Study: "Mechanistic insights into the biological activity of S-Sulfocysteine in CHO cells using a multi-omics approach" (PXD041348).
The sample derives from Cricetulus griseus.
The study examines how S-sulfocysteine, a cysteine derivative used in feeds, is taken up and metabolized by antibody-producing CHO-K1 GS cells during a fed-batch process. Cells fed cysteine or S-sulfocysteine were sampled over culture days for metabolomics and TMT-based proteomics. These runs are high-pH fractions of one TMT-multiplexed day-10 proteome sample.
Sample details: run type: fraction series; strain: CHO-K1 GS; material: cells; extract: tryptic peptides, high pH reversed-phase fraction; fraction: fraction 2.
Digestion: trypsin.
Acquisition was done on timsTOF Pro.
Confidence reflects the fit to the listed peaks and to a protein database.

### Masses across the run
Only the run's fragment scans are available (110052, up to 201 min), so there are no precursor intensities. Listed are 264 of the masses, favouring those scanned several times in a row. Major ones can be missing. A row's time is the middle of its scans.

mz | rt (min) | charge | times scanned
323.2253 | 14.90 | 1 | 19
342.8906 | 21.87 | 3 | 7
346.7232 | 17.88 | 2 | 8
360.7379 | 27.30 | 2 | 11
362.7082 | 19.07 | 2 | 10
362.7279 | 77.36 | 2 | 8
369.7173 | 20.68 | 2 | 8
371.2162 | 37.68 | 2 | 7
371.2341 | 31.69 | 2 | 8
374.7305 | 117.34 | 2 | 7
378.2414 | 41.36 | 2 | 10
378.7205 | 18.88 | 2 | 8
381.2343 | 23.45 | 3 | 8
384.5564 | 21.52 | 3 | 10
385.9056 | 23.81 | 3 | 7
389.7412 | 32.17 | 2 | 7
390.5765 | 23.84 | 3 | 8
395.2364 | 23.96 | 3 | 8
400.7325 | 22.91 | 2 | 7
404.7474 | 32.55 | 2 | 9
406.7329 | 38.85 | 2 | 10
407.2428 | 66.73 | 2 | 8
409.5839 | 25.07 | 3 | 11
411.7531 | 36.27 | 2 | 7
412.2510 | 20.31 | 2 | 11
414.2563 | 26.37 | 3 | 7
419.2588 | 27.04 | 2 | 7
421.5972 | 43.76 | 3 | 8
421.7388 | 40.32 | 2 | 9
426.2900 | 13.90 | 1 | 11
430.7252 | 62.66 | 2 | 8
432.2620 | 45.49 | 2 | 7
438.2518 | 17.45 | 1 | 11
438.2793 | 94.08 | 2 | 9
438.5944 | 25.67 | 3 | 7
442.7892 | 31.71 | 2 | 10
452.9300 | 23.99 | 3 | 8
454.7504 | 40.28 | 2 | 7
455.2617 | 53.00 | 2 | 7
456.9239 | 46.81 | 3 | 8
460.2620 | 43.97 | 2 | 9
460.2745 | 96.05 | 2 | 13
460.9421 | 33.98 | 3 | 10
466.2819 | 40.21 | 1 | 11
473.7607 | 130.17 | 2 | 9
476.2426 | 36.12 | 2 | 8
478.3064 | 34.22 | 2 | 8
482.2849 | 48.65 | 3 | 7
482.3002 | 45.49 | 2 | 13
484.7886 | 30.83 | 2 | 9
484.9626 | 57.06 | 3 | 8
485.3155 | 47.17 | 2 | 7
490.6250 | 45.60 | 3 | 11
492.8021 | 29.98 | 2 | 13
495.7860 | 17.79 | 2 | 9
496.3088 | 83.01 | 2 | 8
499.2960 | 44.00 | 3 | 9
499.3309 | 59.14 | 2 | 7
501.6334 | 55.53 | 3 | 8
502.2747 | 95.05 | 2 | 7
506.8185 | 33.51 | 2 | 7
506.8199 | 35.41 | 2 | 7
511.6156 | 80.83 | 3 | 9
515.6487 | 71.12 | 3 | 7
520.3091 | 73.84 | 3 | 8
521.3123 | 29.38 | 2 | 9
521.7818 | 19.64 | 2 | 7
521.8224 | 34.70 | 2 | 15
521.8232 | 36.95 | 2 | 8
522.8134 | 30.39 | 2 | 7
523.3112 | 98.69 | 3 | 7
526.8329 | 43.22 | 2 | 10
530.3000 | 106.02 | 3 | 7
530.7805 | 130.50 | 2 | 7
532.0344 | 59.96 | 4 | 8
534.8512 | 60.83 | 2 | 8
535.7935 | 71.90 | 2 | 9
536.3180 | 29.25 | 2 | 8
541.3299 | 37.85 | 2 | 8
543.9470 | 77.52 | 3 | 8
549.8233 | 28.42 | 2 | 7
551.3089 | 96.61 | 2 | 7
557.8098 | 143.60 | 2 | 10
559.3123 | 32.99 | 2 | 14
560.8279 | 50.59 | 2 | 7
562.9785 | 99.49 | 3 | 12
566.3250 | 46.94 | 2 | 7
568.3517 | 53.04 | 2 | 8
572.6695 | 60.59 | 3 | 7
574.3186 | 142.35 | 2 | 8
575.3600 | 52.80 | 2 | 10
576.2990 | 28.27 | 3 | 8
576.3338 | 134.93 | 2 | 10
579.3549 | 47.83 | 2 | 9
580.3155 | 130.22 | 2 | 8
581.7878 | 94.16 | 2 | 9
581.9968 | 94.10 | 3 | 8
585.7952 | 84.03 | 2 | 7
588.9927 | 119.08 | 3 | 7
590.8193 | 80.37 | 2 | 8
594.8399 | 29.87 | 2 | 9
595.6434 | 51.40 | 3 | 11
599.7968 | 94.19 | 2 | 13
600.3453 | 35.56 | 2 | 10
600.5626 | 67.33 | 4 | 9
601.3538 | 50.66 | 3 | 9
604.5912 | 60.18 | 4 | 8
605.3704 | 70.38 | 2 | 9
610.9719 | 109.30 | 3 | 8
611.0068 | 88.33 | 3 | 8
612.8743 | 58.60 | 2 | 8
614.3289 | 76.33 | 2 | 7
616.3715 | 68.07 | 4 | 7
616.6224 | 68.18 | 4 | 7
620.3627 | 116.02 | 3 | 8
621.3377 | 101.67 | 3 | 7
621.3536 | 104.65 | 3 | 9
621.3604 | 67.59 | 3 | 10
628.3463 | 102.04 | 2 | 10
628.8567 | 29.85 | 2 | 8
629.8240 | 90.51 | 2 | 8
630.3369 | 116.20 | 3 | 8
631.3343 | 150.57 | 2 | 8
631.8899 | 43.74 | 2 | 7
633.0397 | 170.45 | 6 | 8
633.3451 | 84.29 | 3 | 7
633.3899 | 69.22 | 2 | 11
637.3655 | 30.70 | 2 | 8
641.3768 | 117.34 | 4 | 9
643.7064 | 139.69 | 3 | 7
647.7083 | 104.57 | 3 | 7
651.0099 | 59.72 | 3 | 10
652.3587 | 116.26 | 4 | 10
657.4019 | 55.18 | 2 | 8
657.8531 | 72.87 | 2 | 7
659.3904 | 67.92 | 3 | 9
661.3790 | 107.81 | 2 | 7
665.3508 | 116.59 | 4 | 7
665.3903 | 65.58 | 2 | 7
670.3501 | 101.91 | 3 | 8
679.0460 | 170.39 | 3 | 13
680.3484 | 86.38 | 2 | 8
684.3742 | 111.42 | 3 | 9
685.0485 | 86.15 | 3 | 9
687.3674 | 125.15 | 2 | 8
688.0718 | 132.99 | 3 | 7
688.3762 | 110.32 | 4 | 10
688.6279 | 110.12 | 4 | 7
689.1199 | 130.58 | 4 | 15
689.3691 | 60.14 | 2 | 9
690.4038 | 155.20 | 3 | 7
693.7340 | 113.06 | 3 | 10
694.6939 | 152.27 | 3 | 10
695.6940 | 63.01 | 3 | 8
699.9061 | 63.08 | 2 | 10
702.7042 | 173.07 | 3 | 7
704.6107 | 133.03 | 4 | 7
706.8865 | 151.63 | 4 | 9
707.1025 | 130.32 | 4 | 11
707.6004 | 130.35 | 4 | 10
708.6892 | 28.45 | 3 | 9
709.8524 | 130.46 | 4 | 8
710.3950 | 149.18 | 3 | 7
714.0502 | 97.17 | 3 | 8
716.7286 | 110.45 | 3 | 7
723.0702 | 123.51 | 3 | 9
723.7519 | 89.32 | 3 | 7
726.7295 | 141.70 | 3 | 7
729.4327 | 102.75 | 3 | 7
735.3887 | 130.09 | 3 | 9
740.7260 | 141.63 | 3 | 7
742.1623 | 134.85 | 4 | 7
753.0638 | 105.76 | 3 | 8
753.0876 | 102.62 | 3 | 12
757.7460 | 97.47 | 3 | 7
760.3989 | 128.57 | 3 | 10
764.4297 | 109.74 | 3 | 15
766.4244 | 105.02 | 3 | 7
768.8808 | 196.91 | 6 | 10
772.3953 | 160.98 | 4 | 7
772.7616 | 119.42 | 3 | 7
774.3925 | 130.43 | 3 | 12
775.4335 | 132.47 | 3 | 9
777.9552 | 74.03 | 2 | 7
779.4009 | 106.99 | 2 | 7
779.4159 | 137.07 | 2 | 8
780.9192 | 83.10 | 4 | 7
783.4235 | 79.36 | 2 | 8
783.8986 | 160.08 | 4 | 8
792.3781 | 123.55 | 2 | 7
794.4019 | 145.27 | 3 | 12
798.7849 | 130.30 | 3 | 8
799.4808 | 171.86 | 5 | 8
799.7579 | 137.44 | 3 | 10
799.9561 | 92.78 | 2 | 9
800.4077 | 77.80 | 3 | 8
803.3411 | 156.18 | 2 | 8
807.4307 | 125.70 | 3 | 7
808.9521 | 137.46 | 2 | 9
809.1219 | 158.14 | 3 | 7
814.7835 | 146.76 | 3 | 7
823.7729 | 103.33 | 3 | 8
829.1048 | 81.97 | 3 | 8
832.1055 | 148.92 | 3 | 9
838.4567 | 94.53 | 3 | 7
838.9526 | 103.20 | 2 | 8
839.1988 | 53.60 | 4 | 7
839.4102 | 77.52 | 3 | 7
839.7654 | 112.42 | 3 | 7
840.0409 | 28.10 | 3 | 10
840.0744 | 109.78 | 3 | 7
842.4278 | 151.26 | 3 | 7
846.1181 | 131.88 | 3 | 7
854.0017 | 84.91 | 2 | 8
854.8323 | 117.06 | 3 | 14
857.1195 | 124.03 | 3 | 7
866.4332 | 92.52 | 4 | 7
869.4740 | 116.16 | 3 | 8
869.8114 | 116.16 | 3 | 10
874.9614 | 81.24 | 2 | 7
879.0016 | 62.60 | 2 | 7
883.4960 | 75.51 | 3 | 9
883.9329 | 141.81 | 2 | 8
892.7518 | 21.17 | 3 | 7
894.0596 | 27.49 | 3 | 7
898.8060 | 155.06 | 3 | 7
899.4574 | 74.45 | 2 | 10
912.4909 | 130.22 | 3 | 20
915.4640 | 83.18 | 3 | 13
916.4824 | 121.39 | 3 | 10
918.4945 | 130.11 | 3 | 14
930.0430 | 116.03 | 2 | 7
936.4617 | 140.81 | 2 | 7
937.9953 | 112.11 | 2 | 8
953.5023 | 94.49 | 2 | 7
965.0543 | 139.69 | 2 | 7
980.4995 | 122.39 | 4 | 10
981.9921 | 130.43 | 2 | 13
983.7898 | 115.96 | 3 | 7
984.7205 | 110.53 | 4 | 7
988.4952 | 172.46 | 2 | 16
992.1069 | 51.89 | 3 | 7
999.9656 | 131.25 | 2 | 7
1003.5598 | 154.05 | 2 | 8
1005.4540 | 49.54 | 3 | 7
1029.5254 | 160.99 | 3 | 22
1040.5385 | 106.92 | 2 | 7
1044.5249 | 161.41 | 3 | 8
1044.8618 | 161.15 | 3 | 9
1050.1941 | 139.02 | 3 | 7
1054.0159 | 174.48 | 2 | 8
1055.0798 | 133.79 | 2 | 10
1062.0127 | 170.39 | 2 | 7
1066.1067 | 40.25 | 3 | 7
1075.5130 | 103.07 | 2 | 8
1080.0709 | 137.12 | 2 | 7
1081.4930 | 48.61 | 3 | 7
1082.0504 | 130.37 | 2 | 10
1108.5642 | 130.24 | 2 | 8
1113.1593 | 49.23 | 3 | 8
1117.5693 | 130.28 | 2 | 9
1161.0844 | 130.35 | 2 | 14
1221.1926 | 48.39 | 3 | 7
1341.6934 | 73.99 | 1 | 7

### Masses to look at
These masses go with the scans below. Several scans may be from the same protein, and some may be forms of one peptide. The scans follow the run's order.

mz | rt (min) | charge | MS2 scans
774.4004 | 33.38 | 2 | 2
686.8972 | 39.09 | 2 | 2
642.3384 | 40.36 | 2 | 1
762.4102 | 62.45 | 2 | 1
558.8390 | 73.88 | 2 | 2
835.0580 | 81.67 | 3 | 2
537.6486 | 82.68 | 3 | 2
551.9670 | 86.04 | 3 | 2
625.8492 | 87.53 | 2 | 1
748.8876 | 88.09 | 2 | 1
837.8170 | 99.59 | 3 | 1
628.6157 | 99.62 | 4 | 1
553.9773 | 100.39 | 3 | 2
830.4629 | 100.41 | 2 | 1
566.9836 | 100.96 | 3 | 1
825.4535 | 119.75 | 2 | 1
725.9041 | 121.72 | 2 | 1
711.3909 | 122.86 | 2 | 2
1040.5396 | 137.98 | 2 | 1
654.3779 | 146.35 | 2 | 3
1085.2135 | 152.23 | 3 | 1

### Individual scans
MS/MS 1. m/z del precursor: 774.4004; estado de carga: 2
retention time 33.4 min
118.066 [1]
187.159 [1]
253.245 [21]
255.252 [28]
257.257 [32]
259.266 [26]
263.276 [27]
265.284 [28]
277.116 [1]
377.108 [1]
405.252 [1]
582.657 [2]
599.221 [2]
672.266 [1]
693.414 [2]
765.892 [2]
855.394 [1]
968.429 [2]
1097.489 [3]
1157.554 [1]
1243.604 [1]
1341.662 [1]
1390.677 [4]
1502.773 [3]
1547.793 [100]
What each peak is: no ion series assigned
Possible identities: no reliable match

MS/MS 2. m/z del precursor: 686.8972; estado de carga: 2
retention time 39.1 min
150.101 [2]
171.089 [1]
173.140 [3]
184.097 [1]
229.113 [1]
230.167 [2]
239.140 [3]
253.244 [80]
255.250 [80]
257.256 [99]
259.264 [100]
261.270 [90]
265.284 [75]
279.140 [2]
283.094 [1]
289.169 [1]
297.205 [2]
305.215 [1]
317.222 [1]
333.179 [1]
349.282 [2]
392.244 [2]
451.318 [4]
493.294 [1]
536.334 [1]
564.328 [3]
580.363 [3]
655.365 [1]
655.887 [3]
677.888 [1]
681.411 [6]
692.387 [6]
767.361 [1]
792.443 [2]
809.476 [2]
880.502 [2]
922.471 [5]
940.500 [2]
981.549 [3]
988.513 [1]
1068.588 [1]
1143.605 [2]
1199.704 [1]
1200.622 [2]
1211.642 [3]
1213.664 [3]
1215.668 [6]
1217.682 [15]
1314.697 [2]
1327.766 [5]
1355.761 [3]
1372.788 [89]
What each peak is: y(1) = 451.318, y(2) = 580.363, y(3) = 681.411, y(4) = 809.476, y(5) = 880.502, y(6) = 981.549, b(1) = 392.244, b(2) = 493.294, b(3) = 564.328, b(4) = 692.387, b(6) = 922.471, y(4)-17 = 792.443, a(3) = 536.334, prec-18(2+) = 677.888, prec = 1372.788, intact tag = 305.215
Possible identities:
* [TMTpro]-STAQTEK[TMTpro]: 90%
Source protein: CGG triplet repeat-binding protein 1 (Cggbp1, G3GYF2)

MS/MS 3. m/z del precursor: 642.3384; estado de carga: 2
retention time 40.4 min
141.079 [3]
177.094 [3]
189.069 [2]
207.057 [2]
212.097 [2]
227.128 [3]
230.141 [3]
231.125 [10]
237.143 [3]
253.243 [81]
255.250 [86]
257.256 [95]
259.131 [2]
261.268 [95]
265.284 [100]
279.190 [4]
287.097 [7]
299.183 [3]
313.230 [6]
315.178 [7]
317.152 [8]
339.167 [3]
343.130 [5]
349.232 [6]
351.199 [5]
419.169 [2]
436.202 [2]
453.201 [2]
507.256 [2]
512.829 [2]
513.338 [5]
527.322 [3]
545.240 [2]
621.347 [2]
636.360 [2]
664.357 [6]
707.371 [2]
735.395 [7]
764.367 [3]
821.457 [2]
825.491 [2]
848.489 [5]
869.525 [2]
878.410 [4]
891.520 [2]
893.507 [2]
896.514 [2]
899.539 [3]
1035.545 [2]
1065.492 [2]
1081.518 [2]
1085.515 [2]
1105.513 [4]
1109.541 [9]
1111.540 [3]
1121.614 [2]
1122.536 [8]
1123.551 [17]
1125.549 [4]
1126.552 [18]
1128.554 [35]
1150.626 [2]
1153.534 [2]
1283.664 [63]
What each peak is: y(3) = 436.202, y(7) = 764.367, y(8) = 878.410, b(4) = 664.357, b(5) = 735.395, b(6) = 848.489, b(8) = 1109.541, y(3)-17 = 419.169, a(4) = 636.360, prec = 1283.664
Possible identities:
* [TMTpro]-TNGSALC[Carbamidomethyl]TR: 90%
Source protein: Protein flightless-1 homolog (Flii, A0A9J7GCW7)

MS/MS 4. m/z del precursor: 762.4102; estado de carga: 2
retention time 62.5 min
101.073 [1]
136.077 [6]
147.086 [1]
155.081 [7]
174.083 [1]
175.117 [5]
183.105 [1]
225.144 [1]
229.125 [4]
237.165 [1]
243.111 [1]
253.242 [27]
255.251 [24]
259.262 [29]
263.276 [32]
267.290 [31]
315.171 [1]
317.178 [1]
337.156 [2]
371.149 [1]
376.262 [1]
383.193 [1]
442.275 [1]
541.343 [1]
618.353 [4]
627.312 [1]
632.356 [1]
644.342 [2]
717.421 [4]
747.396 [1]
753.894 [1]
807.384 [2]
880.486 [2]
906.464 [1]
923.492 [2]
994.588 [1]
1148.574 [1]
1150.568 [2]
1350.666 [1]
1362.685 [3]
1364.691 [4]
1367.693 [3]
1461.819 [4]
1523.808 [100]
What each peak is: y(1) = 175.117, y(6) = 644.342, y(7) = 807.384, y(8) = 906.464, y(11) = 1148.574, b(4) = 618.353, b(5) = 717.421, b(6) = 880.486, y(6)-17 = 627.312, prec-17(2+) = 753.894, prec = 1523.808, Y immonium = 136.077
Possible identities:
* [TMTpro]-AGGQVYPGEVSR: 85%
Source protein: thioredoxin-dependent peroxiredoxin (Prdx4, A0A9J7GJH0)

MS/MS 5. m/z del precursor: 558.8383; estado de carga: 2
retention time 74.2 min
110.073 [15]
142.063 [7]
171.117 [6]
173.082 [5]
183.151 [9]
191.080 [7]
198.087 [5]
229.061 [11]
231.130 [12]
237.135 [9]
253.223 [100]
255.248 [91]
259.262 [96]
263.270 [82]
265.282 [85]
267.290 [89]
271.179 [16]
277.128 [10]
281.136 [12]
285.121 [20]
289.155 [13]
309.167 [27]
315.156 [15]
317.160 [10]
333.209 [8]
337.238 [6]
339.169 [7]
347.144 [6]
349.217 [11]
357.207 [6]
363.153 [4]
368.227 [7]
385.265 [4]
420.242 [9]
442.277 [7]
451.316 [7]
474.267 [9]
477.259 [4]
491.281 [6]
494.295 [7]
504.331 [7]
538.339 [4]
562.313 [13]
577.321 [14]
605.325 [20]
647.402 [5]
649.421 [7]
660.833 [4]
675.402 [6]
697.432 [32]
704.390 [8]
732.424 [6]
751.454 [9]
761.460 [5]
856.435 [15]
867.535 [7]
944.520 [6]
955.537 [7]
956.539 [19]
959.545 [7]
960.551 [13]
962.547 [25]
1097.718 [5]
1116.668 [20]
What each peak is: y(4) = 442.277, y(7) = 697.432, y(7)(2+) = 349.217, b(1) = 420.242, b(2) = 491.281, b(3) = 562.313, b(4) = 675.402, b(5) = 732.424, y(2)-17 = 271.179, y(3)-17 = 368.227, y(5)-17 = 538.339, a(4) = 647.402, prec = 1116.668
Possible identities:
* [TMTpro]-DAALGPIR: 90%
Source protein: Spastin (Spast, A0A9J7JY99)

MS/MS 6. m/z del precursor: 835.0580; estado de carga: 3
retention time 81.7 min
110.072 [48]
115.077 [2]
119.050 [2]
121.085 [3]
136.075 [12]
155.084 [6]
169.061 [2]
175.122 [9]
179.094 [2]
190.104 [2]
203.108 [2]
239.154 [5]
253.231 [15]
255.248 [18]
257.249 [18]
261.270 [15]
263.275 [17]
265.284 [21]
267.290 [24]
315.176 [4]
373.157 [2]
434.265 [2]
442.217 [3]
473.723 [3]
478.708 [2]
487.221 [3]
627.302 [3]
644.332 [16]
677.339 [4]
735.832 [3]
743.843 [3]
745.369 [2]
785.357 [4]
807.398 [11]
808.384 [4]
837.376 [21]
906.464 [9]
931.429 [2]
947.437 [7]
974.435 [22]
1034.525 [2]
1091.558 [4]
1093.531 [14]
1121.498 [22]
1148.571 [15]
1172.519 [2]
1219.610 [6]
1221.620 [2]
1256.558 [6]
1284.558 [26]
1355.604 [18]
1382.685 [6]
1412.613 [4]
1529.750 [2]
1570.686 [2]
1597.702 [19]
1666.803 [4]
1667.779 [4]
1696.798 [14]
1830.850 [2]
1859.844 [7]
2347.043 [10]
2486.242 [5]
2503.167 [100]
Relative to scan 4, this peptide measures about 979.35 Da heavier. The peaks in common include that scan's y(1), y(6), y(7), y(8) and y(11). Shifted by that mass: that scan's b(4) to 1597.702 (b(11) here), b(5) to 1696.798 (b(12) here), b(6) to 1859.844 (b(13) here).
What each peak is: y(1) = 175.122, y(6) = 644.332, y(7) = 807.398, y(8) = 906.464, y(9) = 1034.525, y(10) = 1091.558, y(11) = 1148.571, y(12) = 1219.610, y(13) = 1382.685, y(14) = 1529.750, y(15) = 1666.803, b(1) = 434.265, b(3) = 677.339, b(4) = 837.376, b(5) = 974.435, b(6) = 1121.498, b(7) = 1284.558, b(8) = 1355.604, b(9) = 1412.613, b(11) = 1597.702, b(12) = 1696.798, b(13) = 1859.844, y(6)-17 = 627.302, b(5)-18(2+) = 478.708, prec = 2503.167, H immonium = 110.072, Y immonium = 136.075
Possible identities:
* [TMTpro]-ENEC[Carbamidomethyl]HFYAGGQVYPGEVSR: 99%
Source protein: thioredoxin-dependent peroxiredoxin (Prdx4, A0A9J7GJH0)

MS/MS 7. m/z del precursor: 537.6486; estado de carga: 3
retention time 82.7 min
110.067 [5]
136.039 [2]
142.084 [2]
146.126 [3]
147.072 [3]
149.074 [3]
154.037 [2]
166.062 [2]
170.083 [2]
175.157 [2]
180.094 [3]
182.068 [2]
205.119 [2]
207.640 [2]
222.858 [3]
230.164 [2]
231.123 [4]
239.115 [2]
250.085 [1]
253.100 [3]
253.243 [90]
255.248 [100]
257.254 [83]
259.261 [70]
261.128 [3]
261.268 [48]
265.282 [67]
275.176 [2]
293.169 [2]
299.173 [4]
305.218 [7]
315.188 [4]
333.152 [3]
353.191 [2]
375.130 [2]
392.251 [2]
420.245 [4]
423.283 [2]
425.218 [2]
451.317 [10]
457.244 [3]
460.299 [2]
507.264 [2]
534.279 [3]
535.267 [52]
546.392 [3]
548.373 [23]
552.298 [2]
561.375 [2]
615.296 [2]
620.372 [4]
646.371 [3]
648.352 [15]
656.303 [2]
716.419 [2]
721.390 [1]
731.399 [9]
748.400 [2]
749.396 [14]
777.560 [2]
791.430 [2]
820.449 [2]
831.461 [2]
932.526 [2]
What each peak is: y(1) = 451.317, y(2) = 548.373, b(1) = 420.245, b(2) = 535.267, b(3) = 648.352, b(4) = 749.396, b(4)-18 = 731.399, a(1) = 392.251, a(2) = 507.264
Possible identities:
* [TMTpro]-DDLTVTNPK[TMTpro]: 95%
Source protein: phosphopyruvate hydratase (LOC113830659, A0A9J7JD91)

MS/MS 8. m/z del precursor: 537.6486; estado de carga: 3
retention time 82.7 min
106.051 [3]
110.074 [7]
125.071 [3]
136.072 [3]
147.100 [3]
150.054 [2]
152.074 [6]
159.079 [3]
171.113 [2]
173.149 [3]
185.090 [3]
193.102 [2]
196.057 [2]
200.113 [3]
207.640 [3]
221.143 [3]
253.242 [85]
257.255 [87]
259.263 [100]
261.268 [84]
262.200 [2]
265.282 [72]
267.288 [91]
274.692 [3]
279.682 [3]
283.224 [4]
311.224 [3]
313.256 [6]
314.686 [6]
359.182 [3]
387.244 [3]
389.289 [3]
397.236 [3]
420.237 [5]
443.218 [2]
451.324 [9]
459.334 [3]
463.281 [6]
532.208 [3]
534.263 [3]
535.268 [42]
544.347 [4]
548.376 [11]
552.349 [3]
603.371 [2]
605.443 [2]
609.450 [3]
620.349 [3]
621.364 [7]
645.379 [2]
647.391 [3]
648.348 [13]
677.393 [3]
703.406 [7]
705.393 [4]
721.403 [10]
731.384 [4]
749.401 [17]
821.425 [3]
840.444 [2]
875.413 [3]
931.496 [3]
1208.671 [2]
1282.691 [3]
The same precursor as scan 7 and at about the same time. Recurring here: that scan's b(1), b(2), b(3), b(4), y(1) and y(2).
What each peak is: y(1) = 451.324, y(2) = 548.376, y(2)(2+) = 274.692, b(1) = 420.237, b(2) = 535.268, b(3) = 648.348, b(4) = 749.401, y(3)-17 = 645.379, b(4)-18 = 731.384, b(6)-18 = 931.496, a(3) = 620.349, a(4) = 721.403
Possible identities:
* [TMTpro]-DDLTVTNPK[TMTpro]: 90%
Source protein: phosphopyruvate hydratase (LOC113830659, A0A9J7JD91)

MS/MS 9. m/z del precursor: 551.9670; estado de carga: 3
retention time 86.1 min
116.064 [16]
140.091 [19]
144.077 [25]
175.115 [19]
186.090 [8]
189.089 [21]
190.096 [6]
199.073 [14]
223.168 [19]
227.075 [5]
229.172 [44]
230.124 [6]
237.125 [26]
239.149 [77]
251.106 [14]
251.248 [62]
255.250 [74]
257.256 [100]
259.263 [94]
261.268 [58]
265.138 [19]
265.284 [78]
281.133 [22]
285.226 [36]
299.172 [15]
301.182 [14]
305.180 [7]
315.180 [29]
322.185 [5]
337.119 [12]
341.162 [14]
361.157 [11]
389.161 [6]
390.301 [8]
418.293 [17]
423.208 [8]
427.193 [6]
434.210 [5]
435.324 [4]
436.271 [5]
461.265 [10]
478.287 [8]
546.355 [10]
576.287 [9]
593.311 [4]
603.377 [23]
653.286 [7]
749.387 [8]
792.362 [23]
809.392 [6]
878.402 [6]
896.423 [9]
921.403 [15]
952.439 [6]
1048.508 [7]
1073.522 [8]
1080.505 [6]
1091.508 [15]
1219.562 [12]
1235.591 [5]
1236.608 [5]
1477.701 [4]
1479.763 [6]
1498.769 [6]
What each peak is: y(2) = 322.185, y(3) = 478.287, y(4) = 593.311, y(6) = 809.392, y(10) = 1236.608, b(1) = 418.293, b(2) = 546.355, b(3) = 603.377, b(10) = 1479.763, y(3)-17 = 461.265, y(4)-17 = 576.287, y(6)-17 = 792.362, y(7)-17 = 921.403, y(9)-17 = 1091.508, y(10)-17 = 1219.562, a(1) = 390.301
Possible identities:
* [TMTpro]-LQGLESEDRFR: 90%
Source protein: thioredoxin-dependent peroxiredoxin (Prdx4, A0A9J7GJH0)

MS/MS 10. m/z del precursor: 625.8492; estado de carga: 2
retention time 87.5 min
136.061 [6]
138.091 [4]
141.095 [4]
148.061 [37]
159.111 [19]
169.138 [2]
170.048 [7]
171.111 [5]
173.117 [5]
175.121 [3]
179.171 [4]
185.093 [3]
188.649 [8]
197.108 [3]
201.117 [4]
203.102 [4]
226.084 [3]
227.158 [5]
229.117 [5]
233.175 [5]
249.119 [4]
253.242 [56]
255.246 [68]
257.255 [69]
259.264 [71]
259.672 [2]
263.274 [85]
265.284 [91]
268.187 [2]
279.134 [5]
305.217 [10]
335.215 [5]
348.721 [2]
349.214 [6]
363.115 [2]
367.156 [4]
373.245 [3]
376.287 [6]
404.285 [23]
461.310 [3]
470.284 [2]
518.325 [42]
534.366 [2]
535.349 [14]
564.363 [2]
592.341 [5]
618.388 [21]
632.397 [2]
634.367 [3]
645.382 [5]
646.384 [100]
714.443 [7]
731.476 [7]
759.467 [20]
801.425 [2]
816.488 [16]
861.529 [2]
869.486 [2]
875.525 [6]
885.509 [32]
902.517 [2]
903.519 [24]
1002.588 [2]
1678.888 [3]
What each peak is: y(1) = 148.061, b(1) = 404.285, b(2) = 518.325, b(3) = 646.384, b(4) = 759.467, b(5) = 816.488, b(6) = 903.519, b(7) = 1002.588, b(6)-18 = 885.509, a(1) = 376.287, a(3) = 618.388, a(4) = 731.476, a(6) = 875.525
Possible identities:
* [TMTpro]-VNQIGSVTE: 99%
Source protein: phosphopyruvate hydratase (LOC113830659, A0A9J7JD91)

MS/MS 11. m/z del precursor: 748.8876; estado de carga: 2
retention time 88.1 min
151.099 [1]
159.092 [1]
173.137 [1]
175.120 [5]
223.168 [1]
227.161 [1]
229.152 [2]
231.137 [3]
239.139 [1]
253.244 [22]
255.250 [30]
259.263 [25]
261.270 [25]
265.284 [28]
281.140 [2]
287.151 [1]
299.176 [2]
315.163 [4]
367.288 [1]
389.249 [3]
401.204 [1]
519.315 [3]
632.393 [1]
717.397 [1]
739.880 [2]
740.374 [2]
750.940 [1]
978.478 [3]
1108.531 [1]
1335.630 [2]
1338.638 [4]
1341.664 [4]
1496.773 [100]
What each peak is: y(1) = 175.120, y(3) = 389.249, y(8) = 978.478, b(2) = 519.315, b(3) = 632.393, b(7) = 1108.531, prec-18(2+) = 739.880, prec-17(2+) = 740.374, prec = 1496.773
Possible identities:
* [TMTpro]-VDLSC[Carbamidomethyl]NDLTR: 60%
Source protein: Protein flightless-1 homolog (Flii, A0A9J7GCW7), if the peptide is right

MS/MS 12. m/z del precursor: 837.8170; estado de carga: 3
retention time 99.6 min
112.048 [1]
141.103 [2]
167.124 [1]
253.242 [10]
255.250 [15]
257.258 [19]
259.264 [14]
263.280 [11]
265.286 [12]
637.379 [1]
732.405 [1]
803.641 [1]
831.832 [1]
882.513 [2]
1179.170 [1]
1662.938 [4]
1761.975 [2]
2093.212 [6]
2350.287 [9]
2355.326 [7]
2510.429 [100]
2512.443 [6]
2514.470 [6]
What each peak is: y(3) = 637.379, y(17) = 2093.212, b(13) = 1662.938, b(14) = 1761.975, prec-18(3+) = 831.832
Possible identities:
* [TMTpro]-NPAPARPLPEDTVVIEGK[TMTpro]: 60%
Source protein: F-box protein 6 (A0A3L7IA03), if the peptide is right

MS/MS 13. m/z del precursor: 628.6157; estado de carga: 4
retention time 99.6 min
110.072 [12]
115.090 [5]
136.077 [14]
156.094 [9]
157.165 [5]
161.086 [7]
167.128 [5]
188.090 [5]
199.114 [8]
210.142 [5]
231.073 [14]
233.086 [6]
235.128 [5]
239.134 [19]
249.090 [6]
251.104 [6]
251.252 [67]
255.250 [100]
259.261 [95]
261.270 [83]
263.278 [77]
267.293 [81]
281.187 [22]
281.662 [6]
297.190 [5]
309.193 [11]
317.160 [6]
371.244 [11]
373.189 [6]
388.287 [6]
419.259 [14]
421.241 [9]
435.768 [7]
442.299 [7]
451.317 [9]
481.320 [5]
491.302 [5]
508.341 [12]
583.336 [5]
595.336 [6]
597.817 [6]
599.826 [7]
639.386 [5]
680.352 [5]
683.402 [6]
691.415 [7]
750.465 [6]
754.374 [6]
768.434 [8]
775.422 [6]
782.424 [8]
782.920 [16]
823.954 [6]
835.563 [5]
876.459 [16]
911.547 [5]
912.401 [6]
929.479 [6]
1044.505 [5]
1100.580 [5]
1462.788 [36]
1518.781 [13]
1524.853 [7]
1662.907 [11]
What each peak is: y(1) = 451.317, y(2) = 508.341, y(4) = 750.465, b(1) = 419.259, b(6) = 911.547, b(11) = 1462.788, b(12)(2+) = 782.424, b(13) = 1662.907
Possible identities:
* [TMTpro]-NPAPARPLPEDTVVIEGK[TMTpro]: 90%
Source protein: F-box protein 6 (A0A3L7IA03)

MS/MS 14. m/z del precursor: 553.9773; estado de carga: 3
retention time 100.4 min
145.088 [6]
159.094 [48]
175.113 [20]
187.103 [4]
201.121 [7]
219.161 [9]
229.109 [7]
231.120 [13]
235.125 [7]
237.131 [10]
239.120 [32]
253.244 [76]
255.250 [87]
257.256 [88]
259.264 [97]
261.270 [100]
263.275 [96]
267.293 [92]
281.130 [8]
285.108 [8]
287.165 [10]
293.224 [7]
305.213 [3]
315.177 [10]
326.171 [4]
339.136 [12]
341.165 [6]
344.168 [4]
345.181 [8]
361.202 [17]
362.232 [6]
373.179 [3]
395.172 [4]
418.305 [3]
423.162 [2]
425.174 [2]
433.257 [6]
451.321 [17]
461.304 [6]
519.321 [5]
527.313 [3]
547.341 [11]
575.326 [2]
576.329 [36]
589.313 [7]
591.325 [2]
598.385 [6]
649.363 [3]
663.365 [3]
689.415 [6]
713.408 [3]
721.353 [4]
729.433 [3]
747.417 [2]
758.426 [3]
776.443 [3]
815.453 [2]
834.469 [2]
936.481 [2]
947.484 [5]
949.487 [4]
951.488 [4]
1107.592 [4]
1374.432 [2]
What each peak is: y(1) = 451.321, y(2) = 598.385, y(3) = 713.408, b(1) = 362.232, b(2) = 461.304, b(3) = 576.329, b(4) = 689.415, b(5) = 776.443, b(5)-18 = 758.426, b(6)-18 = 815.453, intact tag = 305.213
Possible identities:
* [TMTpro]-GVDLSGNDFK[TMTpro]: 90%
Source protein: Protein flightless-1 homolog (Flii, A0A9J7GCW7)

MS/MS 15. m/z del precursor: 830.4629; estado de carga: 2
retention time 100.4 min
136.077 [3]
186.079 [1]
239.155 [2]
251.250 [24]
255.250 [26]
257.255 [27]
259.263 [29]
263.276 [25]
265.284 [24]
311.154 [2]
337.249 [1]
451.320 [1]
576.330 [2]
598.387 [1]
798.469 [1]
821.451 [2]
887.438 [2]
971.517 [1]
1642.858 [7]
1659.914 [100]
Same neutral mass as scan 14, in a different charge state and at about the same time. The peaks in common include that scan's b(3), y(1) and y(2).
What each peak is: y(1) = 451.320, y(2) = 598.387, y(6) = 971.517, b(3) = 576.330, prec-18(2+) = 821.451, prec = 1659.914
Possible identities:
* [TMTpro]-GVDLSGNDFK[TMTpro]: 90%
Source protein: Protein flightless-1 homolog (Flii, A0A9J7GCW7)

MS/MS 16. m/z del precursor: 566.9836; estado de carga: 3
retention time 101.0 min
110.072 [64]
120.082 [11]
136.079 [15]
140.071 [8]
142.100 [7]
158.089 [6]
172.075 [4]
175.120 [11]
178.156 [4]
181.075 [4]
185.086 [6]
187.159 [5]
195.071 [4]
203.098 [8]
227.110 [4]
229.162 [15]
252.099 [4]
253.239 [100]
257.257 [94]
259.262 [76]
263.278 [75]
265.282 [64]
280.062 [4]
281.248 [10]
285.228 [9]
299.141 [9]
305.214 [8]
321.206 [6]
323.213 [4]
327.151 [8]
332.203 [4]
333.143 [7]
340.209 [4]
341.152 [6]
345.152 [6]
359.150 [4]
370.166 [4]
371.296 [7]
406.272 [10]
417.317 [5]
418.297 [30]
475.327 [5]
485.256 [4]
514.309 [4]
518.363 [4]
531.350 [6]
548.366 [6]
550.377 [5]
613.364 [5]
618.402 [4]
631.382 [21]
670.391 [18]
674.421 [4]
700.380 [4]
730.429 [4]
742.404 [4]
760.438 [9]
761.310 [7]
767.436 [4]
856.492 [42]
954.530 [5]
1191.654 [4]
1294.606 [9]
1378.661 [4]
What each peak is: no ion series assigned
Possible identities: unknown

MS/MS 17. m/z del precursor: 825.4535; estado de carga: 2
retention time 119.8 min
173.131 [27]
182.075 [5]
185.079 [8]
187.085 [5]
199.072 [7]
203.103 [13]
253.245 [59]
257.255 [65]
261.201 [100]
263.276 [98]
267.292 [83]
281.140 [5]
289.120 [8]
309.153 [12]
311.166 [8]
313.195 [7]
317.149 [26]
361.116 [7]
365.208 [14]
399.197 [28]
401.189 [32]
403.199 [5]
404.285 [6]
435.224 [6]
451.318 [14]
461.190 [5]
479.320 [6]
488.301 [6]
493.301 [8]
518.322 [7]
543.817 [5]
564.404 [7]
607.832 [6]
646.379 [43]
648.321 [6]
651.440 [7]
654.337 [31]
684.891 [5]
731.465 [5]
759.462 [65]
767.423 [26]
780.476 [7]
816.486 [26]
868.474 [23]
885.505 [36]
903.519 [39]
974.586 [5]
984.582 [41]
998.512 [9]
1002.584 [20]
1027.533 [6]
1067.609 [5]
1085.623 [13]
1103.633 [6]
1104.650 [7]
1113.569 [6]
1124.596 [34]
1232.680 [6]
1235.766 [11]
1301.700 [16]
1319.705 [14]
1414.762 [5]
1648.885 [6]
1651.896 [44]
What each peak is: y(6) = 648.321, b(1) = 404.285, b(2) = 518.322, b(3) = 646.379, b(4) = 759.462, b(5) = 816.486, b(6) = 903.519, b(7) = 1002.584, b(8) = 1103.633, b(9) = 1232.680, b(10) = 1319.705, b(6)-18 = 885.505, b(7)-18 = 984.582, b(8)-18 = 1085.623, b(10)-18 = 1301.700, b(11)-18 = 1414.762, a(4) = 731.465, a(7) = 974.586
Possible identities:
* [TMTpro]-VNQIGSVTESIQA: 50%
* [TMTpro]-VNQIGSVTESLQA: 50%
Leucine and isoleucine cannot be told apart here.
Source protein: phosphopyruvate hydratase (LOC113830659, A0A9J7JD91)

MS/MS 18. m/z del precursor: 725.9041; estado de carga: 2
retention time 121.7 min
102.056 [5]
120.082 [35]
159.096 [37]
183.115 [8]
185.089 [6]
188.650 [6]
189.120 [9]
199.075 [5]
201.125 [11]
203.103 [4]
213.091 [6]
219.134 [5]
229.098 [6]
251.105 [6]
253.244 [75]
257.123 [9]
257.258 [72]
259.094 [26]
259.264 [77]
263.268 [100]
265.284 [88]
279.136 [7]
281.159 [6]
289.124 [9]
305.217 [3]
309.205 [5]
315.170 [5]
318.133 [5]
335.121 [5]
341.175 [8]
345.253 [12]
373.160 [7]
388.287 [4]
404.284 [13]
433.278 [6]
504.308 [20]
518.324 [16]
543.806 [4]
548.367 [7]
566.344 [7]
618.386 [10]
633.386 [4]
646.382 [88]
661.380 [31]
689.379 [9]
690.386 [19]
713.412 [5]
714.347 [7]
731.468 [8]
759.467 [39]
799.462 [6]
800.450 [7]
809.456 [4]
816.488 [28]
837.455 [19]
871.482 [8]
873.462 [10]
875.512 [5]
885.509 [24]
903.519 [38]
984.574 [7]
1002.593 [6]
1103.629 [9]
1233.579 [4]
What each peak is: y(2) = 219.134, b(1) = 404.284, b(2) = 518.324, b(3) = 646.382, b(4) = 759.467, b(5) = 816.488, b(6) = 903.519, b(7) = 1002.593, b(8) = 1103.629, y(2)-18 = 201.125, b(5)-17 = 799.462, b(6)-18 = 885.509, b(7)-18 = 984.574, a(3) = 618.386, a(4) = 731.468, E immonium = 102.056
Possible identities:
* [TMTpro]-VNQIGSVTESI: 50%
* [TMTpro]-VNQIGSVTESL: 50%
Leucine and isoleucine cannot be told apart here.
Source protein: phosphopyruvate hydratase (LOC113830659, A0A9J7JD91)

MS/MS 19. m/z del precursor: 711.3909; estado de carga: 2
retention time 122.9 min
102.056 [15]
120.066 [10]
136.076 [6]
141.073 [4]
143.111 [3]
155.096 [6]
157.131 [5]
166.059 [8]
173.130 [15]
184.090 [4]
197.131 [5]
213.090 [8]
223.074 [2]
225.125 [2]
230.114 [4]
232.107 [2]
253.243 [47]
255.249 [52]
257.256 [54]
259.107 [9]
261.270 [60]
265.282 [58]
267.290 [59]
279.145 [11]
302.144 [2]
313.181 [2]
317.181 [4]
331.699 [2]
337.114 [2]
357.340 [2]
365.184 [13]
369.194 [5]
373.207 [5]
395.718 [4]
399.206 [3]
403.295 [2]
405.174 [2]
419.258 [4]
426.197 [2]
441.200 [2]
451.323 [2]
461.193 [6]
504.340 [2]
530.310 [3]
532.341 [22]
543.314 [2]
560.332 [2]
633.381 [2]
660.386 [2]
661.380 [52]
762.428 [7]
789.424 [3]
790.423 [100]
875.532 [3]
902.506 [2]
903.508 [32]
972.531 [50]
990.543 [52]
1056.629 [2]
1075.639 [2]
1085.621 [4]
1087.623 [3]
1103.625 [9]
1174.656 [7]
What each peak is: y(1) = 120.066, b(2) = 419.258, b(3) = 532.341, b(4) = 661.380, b(5) = 790.423, b(6) = 903.508, b(7) = 990.543, b(8) = 1103.625, b(9) = 1174.656, y(1)-18 = 102.056, y(2)-18 = 230.114, b(7)-18 = 972.531, b(8)-18 = 1085.621, a(3) = 504.340, a(5) = 762.428
Possible identities:
* [TMTpro]-GGLEELSLAQT: 99%
Source protein: Chloride channel protein (Clcn7, A0A9J7JVZ5)

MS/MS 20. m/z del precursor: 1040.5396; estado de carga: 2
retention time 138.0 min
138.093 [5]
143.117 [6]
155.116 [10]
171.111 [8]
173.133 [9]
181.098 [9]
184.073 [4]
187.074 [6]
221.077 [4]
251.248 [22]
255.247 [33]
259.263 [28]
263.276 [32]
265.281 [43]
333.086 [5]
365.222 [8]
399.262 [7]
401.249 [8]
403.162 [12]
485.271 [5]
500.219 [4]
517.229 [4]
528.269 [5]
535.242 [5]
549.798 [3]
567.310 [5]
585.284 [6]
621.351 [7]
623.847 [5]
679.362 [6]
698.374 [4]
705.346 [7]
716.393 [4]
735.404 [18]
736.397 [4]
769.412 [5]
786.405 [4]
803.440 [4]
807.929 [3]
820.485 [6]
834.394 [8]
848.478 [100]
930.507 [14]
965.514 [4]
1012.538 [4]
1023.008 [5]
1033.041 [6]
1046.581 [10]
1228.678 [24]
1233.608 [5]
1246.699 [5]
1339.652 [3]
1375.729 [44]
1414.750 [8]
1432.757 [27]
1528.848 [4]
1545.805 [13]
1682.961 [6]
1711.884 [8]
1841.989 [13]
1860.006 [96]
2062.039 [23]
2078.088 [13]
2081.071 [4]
What each peak is: y(2) = 221.077, y(5) = 535.242, y(7) = 705.346, y(8) = 834.394, b(3) = 621.351, b(4) = 735.404, b(5) = 848.478, b(7) = 1046.581, b(9) = 1246.699, b(10) = 1375.729, b(11) = 1432.757, b(15) = 1860.006, y(5)-18 = 517.229, b(9)-18 = 1228.678, b(11)-18 = 1414.750, b(12)-17 = 1528.848, b(15)-18 = 1841.989, a(5) = 820.485, int(GL-28) = 143.117, int(GL) = 171.111, int(PTSLE) = 528.269
Possible identities:
* [TMTpro]-TQSNLPTSLEGLSNLSD: 99%
Source protein: Protein flightless-1 homolog (Flii, A0A9J7GCW7)

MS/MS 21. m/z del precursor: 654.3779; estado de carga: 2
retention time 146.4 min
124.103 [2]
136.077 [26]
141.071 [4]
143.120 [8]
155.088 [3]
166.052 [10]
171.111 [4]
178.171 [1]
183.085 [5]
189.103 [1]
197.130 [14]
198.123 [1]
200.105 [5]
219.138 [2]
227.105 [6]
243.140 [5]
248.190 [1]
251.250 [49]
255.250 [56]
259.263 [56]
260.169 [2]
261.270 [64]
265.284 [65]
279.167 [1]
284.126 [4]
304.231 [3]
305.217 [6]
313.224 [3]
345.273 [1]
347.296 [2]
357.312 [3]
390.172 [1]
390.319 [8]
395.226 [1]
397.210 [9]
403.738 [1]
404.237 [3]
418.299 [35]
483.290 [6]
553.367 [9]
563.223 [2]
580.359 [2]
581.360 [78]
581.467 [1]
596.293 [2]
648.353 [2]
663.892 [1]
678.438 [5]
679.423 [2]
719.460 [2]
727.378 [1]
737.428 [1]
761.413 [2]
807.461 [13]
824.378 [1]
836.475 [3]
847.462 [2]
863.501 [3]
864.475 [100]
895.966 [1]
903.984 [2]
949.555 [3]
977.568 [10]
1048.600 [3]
What each peak is: b(1) = 418.299, b(2) = 581.360, b(4) = 807.461, b(5) = 864.475, b(6) = 977.568, b(7) = 1048.600, a(2) = 553.367, int(PEG) = 284.126, int(PEGL) = 397.210, Y immonium = 136.077, intact tag = 305.217
Possible identities:
* [TMTpro]-LYPEGLAQL: 98%
Source protein: V-type proton ATPase subunit (Atp6v0d1, G3HZM3)

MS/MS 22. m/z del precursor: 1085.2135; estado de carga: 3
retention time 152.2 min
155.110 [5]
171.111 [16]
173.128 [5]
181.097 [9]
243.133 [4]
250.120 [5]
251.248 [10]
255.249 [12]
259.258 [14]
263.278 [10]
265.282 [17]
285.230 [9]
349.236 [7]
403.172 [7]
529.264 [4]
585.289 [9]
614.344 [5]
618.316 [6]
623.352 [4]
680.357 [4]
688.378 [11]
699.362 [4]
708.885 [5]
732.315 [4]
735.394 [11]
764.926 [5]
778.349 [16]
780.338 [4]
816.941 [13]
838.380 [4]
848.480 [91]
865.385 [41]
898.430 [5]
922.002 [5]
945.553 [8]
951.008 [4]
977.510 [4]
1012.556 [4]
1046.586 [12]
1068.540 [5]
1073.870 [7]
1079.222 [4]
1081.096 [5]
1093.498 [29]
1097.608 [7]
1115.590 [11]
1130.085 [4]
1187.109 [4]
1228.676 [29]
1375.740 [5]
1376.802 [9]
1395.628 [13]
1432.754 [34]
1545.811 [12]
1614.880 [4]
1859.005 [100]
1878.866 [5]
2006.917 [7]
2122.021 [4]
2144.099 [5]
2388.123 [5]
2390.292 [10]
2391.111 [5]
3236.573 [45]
Relative to scan 20, this peptide measures about 1173.55 Da heavier. Recurring here: that scan's b(4), b(5), b(7), b(10) and b(11). Shifted by that mass: scan 20's y(7) to 1878.866 (y(17) here).
What each peak is: y(5) = 618.316, y(6) = 778.349, y(7) = 865.385, y(9) = 1093.498, y(17) = 1878.866, b(4) = 735.394, b(5) = 848.480, b(7) = 1046.586, b(10) = 1375.740, b(11) = 1432.754, y(22)-18 = 2388.123, b(8)-18 = 1115.590, b(9)-18 = 1228.676, b(13)-18 = 1614.880, b(18)-17 = 2144.099, prec-18(3+) = 1079.222, int(PTSLEG) = 585.289
Possible identities:
* [TMTpro]-TQSNLPTSLEGLSNLSDVDLSC[Carbamidomethyl]NDLTR: 90%
Source protein: Protein flightless-1 homolog (Flii, A0A9J7GCW7)

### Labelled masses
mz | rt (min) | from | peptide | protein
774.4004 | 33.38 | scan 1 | unassigned | -
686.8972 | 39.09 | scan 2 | [TMTpro]-STAQTEK[TMTpro] | Cggbp1
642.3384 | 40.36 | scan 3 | [TMTpro]-TNGSALC[Carbamidomethyl]TR | Flii
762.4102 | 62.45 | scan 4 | [TMTpro]-AGGQVYPGEVSR | Prdx4
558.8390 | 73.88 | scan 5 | [TMTpro]-DAALGPIR | Spast
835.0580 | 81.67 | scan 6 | [TMTpro]-ENEC[Carbamidomethyl]HFYAGGQVYPGEVSR | Prdx4
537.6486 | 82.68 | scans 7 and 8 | [TMTpro]-DDLTVTNPK[TMTpro] | phosphopyruvate hydratase (A0A9J7JD91)
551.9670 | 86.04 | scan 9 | [TMTpro]-LQGLESEDRFR | Prdx4
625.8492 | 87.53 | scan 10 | [TMTpro]-VNQIGSVTE | phosphopyruvate hydratase (A0A9J7JD91)
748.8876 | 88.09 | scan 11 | [TMTpro]-VDLSC[Carbamidomethyl]NDLTR (uncertain) | Flii, if the peptide is right
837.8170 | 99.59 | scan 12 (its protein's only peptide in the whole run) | [TMTpro]-NPAPARPLPEDTVVIEGK[TMTpro] (uncertain) | F-box protein 6 (A0A3L7IA03), if the peptide is right (rests on one peptide)
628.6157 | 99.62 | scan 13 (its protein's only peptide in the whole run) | [TMTpro]-NPAPARPLPEDTVVIEGK[TMTpro] | F-box protein 6 (A0A3L7IA03) (rests on one peptide)
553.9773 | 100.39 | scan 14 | [TMTpro]-GVDLSGNDFK[TMTpro] | Flii
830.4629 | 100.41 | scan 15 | [TMTpro]-GVDLSGNDFK[TMTpro] | Flii
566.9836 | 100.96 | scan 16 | unassigned | -
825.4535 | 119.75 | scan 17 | [TMTpro]-VNQIGSVTESIQA (I or L uncertain) | phosphopyruvate hydratase (A0A9J7JD91)
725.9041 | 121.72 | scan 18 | [TMTpro]-VNQIGSVTESI (I or L uncertain) | phosphopyruvate hydratase (A0A9J7JD91)
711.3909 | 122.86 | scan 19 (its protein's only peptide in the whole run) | [TMTpro]-GGLEELSLAQT | Clcn7 (rests on one peptide)
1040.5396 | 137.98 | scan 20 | [TMTpro]-TQSNLPTSLEGLSNLSD | Flii
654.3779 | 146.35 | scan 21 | [TMTpro]-LYPEGLAQL | Atp6v0d1
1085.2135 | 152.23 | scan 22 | [TMTpro]-TQSNLPTSLEGLSNLSDVDLSC[Carbamidomethyl]NDLTR | Flii

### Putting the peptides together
- Scans 3, 14, 15, 20 and 22: 4 peptides of Protein flightless-1 homolog (Flii, A0A9J7GCW7). These scans cover residues 12-21, 211-237 and 1063-1071 of its 1271 residues. Scan 11 may belong here too.
- Scans 4, 6 and 9: 3 peptides of thioredoxin-dependent peroxiredoxin (Prdx4, A0A9J7GJH0). These scans cover residues 38-48 and 51-69 of its 299 residues.
- Scans 7, 8, 10, 17 and 18: 4 peptides of phosphopyruvate hydratase (LOC113830659, A0A9J7JD91). These scans cover residues 318-326 and 344-356 of its 434 residues.